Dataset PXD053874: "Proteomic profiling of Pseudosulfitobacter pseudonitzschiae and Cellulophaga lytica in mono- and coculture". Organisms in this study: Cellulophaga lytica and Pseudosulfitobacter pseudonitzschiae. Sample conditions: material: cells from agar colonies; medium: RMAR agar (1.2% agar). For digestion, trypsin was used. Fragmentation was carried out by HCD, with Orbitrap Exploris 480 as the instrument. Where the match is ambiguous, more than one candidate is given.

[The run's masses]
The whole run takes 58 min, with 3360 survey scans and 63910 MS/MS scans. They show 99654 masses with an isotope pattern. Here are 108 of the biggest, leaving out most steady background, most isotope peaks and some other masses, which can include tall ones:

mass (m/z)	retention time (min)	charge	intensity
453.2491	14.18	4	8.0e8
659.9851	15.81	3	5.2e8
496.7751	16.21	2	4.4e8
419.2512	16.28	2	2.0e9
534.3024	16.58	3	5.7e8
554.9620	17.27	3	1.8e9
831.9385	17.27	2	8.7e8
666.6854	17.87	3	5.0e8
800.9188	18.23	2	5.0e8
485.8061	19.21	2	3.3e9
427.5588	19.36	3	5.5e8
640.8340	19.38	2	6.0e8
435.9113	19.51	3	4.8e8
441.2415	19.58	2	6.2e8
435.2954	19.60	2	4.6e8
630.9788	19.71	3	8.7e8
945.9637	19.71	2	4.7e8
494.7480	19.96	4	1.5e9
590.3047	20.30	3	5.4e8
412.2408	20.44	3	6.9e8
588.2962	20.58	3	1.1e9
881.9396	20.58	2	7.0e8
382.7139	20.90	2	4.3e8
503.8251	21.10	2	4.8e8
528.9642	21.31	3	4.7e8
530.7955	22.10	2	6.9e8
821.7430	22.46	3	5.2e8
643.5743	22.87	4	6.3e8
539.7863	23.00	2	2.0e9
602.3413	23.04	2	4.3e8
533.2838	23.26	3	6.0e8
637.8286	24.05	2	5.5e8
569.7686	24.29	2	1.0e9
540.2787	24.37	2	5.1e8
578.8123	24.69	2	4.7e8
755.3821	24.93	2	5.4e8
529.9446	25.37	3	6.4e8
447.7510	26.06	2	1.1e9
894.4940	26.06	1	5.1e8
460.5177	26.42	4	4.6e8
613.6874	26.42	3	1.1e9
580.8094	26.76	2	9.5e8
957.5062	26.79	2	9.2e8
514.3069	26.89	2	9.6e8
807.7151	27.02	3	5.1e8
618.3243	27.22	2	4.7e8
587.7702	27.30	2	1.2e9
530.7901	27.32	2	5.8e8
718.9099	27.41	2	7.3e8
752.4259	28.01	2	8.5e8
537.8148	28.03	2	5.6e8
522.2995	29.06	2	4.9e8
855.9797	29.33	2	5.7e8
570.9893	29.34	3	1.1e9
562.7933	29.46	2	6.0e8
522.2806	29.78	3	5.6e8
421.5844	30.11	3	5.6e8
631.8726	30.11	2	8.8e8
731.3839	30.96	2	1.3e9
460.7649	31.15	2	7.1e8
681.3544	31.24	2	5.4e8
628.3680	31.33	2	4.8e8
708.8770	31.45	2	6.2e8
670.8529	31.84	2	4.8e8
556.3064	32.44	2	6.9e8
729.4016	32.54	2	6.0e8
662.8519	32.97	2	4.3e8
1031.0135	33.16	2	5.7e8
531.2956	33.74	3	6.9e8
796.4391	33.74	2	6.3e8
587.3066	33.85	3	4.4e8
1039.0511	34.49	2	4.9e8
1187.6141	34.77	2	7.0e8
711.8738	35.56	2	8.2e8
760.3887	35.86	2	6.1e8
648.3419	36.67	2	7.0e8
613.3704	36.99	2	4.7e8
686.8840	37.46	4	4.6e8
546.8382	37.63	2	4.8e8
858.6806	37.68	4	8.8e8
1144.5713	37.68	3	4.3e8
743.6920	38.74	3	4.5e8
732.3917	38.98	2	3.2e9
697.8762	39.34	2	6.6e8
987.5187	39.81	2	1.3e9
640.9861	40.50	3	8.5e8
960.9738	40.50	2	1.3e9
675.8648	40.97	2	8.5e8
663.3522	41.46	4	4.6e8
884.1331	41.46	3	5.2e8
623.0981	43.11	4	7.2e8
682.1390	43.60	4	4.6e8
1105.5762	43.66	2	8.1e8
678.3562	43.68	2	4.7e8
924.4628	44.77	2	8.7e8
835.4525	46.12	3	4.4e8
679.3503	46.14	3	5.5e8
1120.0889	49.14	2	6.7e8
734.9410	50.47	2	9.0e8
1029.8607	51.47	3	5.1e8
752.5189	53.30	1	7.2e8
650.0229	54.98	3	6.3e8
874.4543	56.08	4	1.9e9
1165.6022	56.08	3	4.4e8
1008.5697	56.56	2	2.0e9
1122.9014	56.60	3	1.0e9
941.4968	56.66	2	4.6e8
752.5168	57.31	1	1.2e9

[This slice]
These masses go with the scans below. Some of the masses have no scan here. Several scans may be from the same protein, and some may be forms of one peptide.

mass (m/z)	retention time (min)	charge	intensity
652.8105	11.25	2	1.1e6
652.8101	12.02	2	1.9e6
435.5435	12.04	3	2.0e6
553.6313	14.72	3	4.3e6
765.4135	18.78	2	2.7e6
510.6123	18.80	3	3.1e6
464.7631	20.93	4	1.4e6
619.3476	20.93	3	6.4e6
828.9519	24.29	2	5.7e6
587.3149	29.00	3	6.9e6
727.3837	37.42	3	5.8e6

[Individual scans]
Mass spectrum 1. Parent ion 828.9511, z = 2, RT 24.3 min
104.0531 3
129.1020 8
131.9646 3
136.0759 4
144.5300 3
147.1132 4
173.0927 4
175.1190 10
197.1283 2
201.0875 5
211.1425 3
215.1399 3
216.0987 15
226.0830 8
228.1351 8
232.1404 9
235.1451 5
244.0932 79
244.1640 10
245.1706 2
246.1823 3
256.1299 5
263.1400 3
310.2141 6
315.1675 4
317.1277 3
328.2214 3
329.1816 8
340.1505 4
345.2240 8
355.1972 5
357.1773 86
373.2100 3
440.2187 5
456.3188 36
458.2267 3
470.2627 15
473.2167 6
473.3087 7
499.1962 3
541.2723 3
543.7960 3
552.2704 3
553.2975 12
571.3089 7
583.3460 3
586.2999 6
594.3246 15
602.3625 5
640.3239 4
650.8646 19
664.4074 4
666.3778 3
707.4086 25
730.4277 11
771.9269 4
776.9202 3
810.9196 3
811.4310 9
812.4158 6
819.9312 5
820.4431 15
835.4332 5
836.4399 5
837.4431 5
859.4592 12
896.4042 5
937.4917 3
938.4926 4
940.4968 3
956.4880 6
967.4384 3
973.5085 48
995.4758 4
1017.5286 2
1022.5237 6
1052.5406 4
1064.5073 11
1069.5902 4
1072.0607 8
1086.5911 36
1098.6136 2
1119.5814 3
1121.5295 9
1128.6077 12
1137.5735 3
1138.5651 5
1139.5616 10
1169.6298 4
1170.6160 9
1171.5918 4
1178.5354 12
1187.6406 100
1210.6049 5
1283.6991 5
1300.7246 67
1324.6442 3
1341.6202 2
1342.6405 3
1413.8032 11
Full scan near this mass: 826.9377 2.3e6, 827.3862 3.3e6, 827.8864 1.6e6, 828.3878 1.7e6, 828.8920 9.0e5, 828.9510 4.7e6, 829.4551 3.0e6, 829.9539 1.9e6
Rank 1: NEIITLNEQEKLGR [very high]
Protein: SSS sodium solute transporter superfamily (Celly_3158, F0RE20)
Annotation:
mz,ion
1187.64,y10+
357.18,b3+
244.09,b2+
1300.72,y11+
973.51,y8+
1086.59,y9+
707.41,y12++
650.86,y11++
594.32,y10++
216.10,a2+
820.44,prec-NH3++
470.26,b4+
859.46,y7+
553.30,b5-H2O+
1413.80,y12+
730.43,y6+
175.12,y1+
232.14,y2+
1170.62,y10-NH3+
226.08,b2-H2O+
228.14,internal LN
329.18,a3+
345.22,y3+
571.31,b5+
310.21,internal IIT-H2O
956.49,y8-NH3+
1283.70,y11-NH3+
602.36,y5+
1169.63,y10-H2O+
771.93,y13++
340.15,b3-NH3+
458.23,internal TLNE
543.80,y9++
215.14,internal IT
666.38,b6-H2O+
328.22,internal IIT
197.13,internal IT-H2O

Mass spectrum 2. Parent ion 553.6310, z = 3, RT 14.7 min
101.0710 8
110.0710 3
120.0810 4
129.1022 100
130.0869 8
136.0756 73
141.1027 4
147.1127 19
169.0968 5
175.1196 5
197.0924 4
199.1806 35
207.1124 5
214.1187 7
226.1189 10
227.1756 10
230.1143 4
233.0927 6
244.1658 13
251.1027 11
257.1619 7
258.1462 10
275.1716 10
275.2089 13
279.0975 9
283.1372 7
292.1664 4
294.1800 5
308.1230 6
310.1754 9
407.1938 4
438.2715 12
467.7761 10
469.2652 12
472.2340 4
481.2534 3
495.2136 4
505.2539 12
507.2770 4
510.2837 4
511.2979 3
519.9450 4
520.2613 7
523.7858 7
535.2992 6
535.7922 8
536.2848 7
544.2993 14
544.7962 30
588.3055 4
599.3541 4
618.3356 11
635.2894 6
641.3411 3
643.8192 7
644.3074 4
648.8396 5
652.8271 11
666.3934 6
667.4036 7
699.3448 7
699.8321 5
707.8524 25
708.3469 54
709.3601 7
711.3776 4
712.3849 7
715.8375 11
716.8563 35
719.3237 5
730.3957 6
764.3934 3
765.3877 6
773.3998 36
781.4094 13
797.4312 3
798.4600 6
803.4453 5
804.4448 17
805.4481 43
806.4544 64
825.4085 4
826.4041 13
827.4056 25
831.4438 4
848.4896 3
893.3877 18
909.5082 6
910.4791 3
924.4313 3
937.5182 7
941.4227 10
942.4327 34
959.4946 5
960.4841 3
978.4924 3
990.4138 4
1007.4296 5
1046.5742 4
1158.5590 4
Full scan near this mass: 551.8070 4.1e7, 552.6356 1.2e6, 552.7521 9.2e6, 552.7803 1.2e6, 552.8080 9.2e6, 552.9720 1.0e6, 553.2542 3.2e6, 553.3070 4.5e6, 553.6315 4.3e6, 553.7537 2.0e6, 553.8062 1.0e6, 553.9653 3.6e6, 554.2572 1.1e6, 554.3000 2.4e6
Rank 1: LLQEEHKYITEQK [very high]
Protein: SSS sodium solute transporter superfamily (Celly_3158, F0RE20)
Annotation:
mz,ion
129.10,y1-H2O+
136.08,immonium Y
708.35,y11-NH3++
773.40,y12++
199.18,a2+
716.86,y11++
707.85,y11-H2O++
147.11,y1+
781.41,y6+
652.83,y10++
227.18,b2+
275.17,y2+
258.15,y2-NH3+
101.07,immonium Q
130.09,y1-NH3+
257.16,y2-H2O+
643.82,y10-H2O++
523.79,y8++
909.51,y7+
588.31,y9++
110.07,immonium H

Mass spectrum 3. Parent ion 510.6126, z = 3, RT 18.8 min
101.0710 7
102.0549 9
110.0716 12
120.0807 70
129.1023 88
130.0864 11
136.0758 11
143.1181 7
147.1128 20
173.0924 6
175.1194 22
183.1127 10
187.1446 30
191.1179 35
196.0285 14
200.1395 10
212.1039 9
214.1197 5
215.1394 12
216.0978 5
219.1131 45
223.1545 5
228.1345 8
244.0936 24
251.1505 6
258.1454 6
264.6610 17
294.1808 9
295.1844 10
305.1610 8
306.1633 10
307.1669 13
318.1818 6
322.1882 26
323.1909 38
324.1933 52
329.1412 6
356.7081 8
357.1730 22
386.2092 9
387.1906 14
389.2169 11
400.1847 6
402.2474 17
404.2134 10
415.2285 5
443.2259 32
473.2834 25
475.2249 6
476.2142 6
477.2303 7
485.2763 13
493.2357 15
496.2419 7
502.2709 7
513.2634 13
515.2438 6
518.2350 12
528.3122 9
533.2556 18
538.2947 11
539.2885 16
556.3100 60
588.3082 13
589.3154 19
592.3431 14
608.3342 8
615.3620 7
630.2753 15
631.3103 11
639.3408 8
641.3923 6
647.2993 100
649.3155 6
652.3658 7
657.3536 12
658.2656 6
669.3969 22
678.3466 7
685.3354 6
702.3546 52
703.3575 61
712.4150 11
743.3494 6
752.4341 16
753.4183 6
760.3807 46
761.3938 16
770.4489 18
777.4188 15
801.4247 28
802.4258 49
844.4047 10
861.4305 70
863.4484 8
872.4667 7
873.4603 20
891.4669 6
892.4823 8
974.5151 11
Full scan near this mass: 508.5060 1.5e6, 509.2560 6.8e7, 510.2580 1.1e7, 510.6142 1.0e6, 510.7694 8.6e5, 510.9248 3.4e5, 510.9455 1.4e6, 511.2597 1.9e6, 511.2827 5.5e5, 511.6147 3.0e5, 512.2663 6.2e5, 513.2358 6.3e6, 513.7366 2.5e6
Rank 1: AKNEIITLNEQEK [very high]
Protein: SSS sodium solute transporter superfamily (Celly_3158, F0RE20)
Annotation:
mz,ion
647.30,y5+
129.10,y1-H2O+
861.43,y7+
556.31,b5+
760.38,y6+
443.23,b4+
669.40,b6+
147.11,y1+
533.26,y4+
770.45,b7+
539.29,b5-NH3+
752.43,b7-H2O+
630.28,y5-NH3+
387.19,y3-NH3+
130.09,y1-NH3+
538.29,b5-H2O+
974.52,y8+
200.14,b2+
404.21,y3+
844.40,y7-NH3+
183.11,b2-NH3+
528.31,a5+
102.05,immonium E
101.07,immonium Q
652.37,b6-NH3+
743.35,y6-NH3+
515.24,y4-H2O+
753.42,b7-NH3+
258.15,y2-H2O+
415.23,a4+

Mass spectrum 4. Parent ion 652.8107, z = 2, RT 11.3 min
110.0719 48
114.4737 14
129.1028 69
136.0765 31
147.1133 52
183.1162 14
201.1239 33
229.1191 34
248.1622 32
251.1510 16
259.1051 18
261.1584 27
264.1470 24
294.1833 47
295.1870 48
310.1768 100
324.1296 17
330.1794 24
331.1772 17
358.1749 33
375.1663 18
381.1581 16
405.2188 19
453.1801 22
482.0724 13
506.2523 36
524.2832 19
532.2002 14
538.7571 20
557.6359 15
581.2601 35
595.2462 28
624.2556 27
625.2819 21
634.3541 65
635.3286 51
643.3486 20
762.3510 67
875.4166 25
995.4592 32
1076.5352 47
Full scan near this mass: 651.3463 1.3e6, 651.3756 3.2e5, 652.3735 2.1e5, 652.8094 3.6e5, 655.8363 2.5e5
Rank 1: VENSIHAEDYK [very high]
Protein: SSS sodium solute transporter superfamily (Celly_3158, F0RE20)
Annotation:
mz,ion
310.18,y2+
129.10,y1-H2O+
762.35,y6+
147.11,y1+
110.07,immonium H
229.12,b2+
201.12,a2+
995.46,b9+
136.08,immonium Y
875.42,y7+
625.28,y5+
538.76,y9++

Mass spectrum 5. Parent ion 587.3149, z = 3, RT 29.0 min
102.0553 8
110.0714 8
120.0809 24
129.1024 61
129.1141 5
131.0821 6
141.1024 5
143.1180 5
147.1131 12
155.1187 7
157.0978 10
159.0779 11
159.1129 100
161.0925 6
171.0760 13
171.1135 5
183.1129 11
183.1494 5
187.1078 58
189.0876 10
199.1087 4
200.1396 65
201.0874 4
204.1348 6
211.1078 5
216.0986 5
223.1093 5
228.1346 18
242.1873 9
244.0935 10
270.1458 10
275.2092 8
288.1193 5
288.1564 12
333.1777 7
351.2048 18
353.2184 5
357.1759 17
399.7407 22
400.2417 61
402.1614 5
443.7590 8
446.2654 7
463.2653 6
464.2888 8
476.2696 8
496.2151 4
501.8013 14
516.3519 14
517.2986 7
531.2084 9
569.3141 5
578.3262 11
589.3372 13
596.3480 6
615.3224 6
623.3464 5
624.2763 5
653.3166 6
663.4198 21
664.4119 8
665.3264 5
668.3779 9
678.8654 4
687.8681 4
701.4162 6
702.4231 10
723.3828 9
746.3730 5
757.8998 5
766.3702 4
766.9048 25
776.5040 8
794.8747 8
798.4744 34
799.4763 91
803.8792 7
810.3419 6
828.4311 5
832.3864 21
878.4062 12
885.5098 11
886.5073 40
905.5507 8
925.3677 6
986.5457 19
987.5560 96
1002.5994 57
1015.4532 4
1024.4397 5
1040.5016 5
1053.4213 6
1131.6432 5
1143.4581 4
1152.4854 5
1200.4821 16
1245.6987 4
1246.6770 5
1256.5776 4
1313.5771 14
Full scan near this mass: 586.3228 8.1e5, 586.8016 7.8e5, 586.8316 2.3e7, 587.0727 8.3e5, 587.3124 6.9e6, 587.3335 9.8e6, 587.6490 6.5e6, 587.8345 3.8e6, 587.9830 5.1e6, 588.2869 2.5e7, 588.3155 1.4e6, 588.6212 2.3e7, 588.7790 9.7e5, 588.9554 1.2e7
Rank 1: VSQAISAGDQTLPTFPK [low]
Protein: histidine kinase (resE, A0A221JXA2, Pseudosulfitobacter pseudonitzschiae), if the peptide is right
Annotation:
mz,ion
159.11,a2+
129.10,y1-H2O+
187.11,b2+
120.08,immonium F
589.34,y5+
147.11,y1+
702.42,y6+
723.38,y14++
1040.50,b11-H2O+
678.87,y13-H2O++
687.87,y13++
Likely interfering peptide: SVTSPIAAIEGK, 2+, precursor 586.83. Ions: y2+ 204.13, b3+ 288.16, y3+ 333.18, y4+ 446.27, y5+ 517.30, y7+ 701.42, y8+ 798.47, y9+ 885.51

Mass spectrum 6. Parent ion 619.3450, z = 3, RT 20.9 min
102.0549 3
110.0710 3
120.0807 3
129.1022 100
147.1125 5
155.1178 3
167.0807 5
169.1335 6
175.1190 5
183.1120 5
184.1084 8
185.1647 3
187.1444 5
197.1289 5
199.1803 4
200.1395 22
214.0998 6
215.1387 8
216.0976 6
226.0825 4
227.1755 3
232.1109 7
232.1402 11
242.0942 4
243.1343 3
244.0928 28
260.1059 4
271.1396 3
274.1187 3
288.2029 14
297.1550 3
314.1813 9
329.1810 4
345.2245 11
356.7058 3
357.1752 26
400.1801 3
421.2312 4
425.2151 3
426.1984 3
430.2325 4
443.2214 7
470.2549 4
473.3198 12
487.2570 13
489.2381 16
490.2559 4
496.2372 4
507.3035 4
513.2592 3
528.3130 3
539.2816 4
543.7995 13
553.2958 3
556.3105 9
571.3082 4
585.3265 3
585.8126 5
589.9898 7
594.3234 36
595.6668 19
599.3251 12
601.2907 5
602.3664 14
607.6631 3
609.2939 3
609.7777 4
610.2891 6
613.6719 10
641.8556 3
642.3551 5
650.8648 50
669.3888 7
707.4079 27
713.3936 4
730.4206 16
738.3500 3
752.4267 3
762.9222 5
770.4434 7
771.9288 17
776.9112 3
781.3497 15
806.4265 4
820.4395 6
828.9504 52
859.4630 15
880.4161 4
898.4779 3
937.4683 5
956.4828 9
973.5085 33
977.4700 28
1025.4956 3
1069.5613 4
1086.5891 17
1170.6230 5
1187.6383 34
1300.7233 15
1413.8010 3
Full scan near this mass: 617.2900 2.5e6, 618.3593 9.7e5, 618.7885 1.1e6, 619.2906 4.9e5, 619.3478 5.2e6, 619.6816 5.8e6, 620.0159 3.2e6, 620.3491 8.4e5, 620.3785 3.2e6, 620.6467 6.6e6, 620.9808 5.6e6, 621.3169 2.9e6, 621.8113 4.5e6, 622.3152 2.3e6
Compared with scan 1, the neutral mass is about 199.13 Da heavier. The peaks in common include that scan's y9++, y10+, y10++, y11+, y11++, y12+, y12++ and y13++. Shifted by that mass: scan 1's b2+ to 443.22 (b4+ here), b3+ to 556.31 (b5+ here), b4+ to 669.39 (b6+ here), b5+ to 770.44 (b7+ here).
Rank 1: AKNEIITLNEQEKLGR [very high]
Protein: SSS sodium solute transporter superfamily (Celly_3158, F0RE20)
Annotation:
mz,ion
828.95,y14++
650.86,y11++
594.32,y10++
1187.64,y10+
973.51,y8+
244.09,internal NE
707.41,y12++
357.18,internal NEI
200.14,b2+
595.67,y15+++
771.93,y13++
1086.59,y9+
730.42,y6+
1300.72,y11+
859.46,y7+
602.37,y5+
543.80,y9++
487.26,y8++
473.32,y4+
345.22,y3+
232.14,y2+
613.67,prec-NH3+++
556.31,b5+
956.48,y8-NH3+
314.18,b3+
215.14,internal IT
669.39,b6+
443.22,b4+
770.44,b7+
820.44,y14-NH3++
216.10,internal NE-CO
175.12,y1+
187.14,internal IT-CO
762.92,y13-H2O++
197.13,internal IT-H2O
642.36,y11-NH3++
183.11,b2-NH3+
585.81,y10-NH3++
329.18,internal TLN
430.23,y7++
1069.56,y9-NH3+
713.39,y6-NH3+
226.08,internal NE-H2O
421.23,y7-H2O++
199.18,internal II-CO
539.28,b5-NH3+
227.18,internal II
102.05,immonium E
752.43,b7-H2O+
243.13,internal EI
528.31,a5+
641.86,y11-H2O++
356.71,y6-H2O++
1413.80,y12+
297.16,b3-NH3+
425.22,b4-H2O+
426.20,b4-NH3+

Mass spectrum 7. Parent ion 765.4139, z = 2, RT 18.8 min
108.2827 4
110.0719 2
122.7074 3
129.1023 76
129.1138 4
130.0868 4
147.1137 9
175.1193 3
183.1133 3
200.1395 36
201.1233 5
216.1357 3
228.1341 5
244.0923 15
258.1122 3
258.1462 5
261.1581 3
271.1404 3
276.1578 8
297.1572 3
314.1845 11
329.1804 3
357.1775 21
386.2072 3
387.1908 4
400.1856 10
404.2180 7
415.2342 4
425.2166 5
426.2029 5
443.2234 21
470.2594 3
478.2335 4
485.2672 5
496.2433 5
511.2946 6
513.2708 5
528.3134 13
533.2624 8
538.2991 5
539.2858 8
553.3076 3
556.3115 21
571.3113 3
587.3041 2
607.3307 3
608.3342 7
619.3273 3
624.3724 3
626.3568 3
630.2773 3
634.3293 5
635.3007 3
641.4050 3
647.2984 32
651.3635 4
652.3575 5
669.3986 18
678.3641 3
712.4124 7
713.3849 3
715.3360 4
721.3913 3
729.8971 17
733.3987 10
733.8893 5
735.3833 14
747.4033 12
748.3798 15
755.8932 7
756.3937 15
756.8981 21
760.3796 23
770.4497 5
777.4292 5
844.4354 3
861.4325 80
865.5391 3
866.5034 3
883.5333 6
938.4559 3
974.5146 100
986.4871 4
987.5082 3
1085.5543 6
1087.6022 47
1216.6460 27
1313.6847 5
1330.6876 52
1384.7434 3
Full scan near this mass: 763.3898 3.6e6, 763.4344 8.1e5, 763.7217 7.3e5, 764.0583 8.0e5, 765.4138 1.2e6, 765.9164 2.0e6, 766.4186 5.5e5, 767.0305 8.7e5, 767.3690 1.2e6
Same neutral mass as scan 3, at another charge and at about the same time. Shared peaks include that scan's b7+, y1+, y3+, y4+, y5+, y6+, y7+ and y8+.
Rank 1: AKNEIITLNEQEK [very high]
Protein: SSS sodium solute transporter superfamily (Celly_3158, F0RE20)
Annotation:
mz,ion
974.51,y8+
861.43,y7+
129.10,y1-H2O+
1330.69,y11+
1087.60,y9+
200.14,b2+
647.30,y5+
1216.65,y10+
760.38,y6+
443.22,b4+
756.90,prec-NH3++
556.31,b5+
357.18,internal NEI
669.40,b6+
729.90,y12++
756.39,prec-H2O++
244.09,internal NE
528.31,a5+
314.18,b3+
147.11,y1+
276.16,y2+
539.29,b5-NH3+
533.26,y4+
404.22,y3+
883.53,b8+
538.30,b5-H2O+
228.13,internal LN
258.15,y2-H2O+
425.22,b4-H2O+
426.20,b4-NH3+
652.36,b6-NH3+
770.45,b7+
415.23,a4+
387.19,y3-NH3+
130.09,y1-NH3+
297.16,b3-NH3+
721.39,y12-NH3++
470.26,internal NEII
183.11,b2-NH3+
258.11,internal EQ
619.33,b11-NH3++
866.50,b8-NH3+
641.41,a6+
386.21,y3-H2O+
630.28,y5-NH3+

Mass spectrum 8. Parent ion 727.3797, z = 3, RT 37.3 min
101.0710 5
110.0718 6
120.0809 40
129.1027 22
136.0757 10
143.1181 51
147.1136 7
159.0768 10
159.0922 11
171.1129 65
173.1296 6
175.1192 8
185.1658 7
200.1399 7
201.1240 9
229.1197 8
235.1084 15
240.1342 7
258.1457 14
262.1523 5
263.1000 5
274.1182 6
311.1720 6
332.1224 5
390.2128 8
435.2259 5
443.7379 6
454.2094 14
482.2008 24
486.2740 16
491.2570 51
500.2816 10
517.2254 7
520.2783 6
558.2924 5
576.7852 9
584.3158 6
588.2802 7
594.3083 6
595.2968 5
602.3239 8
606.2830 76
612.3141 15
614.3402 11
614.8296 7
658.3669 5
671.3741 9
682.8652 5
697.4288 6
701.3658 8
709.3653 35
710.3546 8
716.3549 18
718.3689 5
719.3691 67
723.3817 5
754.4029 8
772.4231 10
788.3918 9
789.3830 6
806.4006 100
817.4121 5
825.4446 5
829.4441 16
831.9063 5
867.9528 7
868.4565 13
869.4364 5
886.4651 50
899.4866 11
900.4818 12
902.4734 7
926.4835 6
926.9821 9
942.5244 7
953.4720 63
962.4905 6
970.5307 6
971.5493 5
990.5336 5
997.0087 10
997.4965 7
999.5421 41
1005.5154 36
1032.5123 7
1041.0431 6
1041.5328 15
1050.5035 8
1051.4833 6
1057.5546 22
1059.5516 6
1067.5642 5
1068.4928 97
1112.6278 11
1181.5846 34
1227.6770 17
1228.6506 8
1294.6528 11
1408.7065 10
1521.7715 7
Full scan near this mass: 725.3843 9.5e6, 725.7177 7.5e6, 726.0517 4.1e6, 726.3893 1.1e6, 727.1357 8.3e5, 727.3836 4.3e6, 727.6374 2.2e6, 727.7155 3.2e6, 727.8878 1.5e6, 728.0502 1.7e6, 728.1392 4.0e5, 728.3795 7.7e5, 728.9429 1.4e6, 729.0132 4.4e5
Rank 1: VASASDKLNILDFSLDTQSR [very high]
Protein: SSS sodium solute transporter superfamily (Celly_3158, F0RE20)
Annotation:
mz,ion
806.40,y7+
1068.49,y9+
606.28,y5+
719.37,y6+
171.11,b2+
953.47,y8+
143.12,a2+
491.26,y4+
886.47,b9+
999.54,b10+
120.08,immonium F
1005.52,y18++
1181.58,y10+
1227.68,b12+
235.11,internal FS
258.15,b3+
868.46,b9-H2O+
614.34,b12++
1112.63,b11+
1294.65,y11+
159.08,internal AS
1408.71,y12+
997.01,y18-NH3++
772.42,b8+
500.28,b10++
926.98,y16++ isotope
788.39,y7-H2O+
201.12,internal SL
754.40,b8-H2O+
1050.50,y9-H2O+
701.37,y6-H2O+
175.12,y1+
229.12,internal LD
390.21,y3+
240.13,b3-H2O+
588.28,y5-H2O+
1521.77,y13+
1032.51,y19-NH3++
443.74,b9++
926.48,y16++
1051.48,y9-NH3+
789.38,y7-NH3+
311.17,b4-H2O+
173.13,internal SL-CO
1041.04,y19++
825.44,y14++
435.23,b9-NH3++
971.55,a10+
262.15,y2+
101.07,immonium Q
869.44,b9-NH3+

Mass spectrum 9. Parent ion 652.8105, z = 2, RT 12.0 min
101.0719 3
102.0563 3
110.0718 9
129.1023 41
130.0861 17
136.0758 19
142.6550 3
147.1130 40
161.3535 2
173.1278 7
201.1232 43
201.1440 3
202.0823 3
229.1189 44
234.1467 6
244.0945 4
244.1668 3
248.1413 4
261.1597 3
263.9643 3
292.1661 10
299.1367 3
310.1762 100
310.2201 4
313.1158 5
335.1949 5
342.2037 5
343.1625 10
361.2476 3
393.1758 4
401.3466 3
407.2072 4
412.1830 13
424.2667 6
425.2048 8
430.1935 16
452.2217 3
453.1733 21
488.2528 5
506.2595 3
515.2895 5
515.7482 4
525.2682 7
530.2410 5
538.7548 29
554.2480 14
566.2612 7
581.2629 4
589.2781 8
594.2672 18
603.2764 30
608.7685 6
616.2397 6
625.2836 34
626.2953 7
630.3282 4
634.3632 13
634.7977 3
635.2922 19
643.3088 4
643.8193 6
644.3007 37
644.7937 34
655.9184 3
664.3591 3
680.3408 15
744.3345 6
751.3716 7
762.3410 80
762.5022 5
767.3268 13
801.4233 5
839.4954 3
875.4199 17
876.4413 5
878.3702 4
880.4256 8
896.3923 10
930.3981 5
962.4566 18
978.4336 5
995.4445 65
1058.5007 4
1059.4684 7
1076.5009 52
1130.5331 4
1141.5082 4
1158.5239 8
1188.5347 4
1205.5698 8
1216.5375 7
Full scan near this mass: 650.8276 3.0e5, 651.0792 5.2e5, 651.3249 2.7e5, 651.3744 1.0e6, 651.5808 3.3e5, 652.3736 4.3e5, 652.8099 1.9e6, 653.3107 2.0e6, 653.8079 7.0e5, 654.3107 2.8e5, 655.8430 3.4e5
The same precursor as scan 4. Shared peaks include scan 4's b2+, b9+, y1+, y2+, y5+, y6+, y7+ and y9++.
Rank 1: VENSIHAEDYK [very high]
Protein: SSS sodium solute transporter superfamily (Celly_3158, F0RE20)
Annotation:
mz,ion
310.18,y2+
762.34,y6+
995.44,b9+
1076.50,y9+
229.12,b2+
201.12,a2+
129.10,y1-H2O+
147.11,y1+
644.30,prec-NH3++
625.28,y5+
603.28,y10++
538.75,y9++
453.17,internal HAED
136.08,immonium Y
594.27,y10-H2O++
962.46,y8+
130.09,y1-NH3+
875.42,y7+
430.19,b4+
680.34,b6+
554.25,y4+
412.18,b4-H2O+
343.16,b3+
292.17,y2-H2O+
110.07,immonium H
880.43,b8+
425.20,y3+
1158.52,b10+
525.27,b5-H2O+
1059.47,y9-NH3+
751.37,b7+
744.33,y6-H2O+
530.24,y9-NH3++
1188.53,y10-NH3+
1058.50,y9-H2O+
244.09,internal EN
102.06,immonium E
202.08,internal NS

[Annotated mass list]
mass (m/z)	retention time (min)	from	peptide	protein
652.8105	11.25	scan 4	VENSIHAEDYK	SSS sodium solute transporter superfamily (F0RE20)
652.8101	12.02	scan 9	VENSIHAEDYK	SSS sodium solute transporter superfamily (F0RE20)
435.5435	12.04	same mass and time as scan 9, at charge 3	VENSIHAEDYK	SSS sodium solute transporter superfamily (F0RE20)
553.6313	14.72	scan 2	LLQEEHKYITEQK	SSS sodium solute transporter superfamily (F0RE20)
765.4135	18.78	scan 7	AKNEIITLNEQEK	SSS sodium solute transporter superfamily (F0RE20)
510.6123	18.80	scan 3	AKNEIITLNEQEK	SSS sodium solute transporter superfamily (F0RE20)
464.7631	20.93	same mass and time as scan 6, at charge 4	AKNEIITLNEQEKLGR	SSS sodium solute transporter superfamily (F0RE20)
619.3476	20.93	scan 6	AKNEIITLNEQEKLGR	SSS sodium solute transporter superfamily (F0RE20)
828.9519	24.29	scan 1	NEIITLNEQEKLGR	SSS sodium solute transporter superfamily (F0RE20)
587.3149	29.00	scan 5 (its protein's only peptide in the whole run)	VSQAISAGDQTLPTFPK (only a guess)	resE, if the peptide is right (rests on one peptide)
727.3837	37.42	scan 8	VASASDKLNILDFSLDTQSR	SSS sodium solute transporter superfamily (F0RE20)

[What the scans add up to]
- Scans 1, 2, 3, 4, 6, 7, 8 and 9: 6 peptides of SSS sodium solute transporter superfamily (Celly_3158, F0RE20). These scans cover residues 211-230, 313-336 and 358-373 of its 569 residues.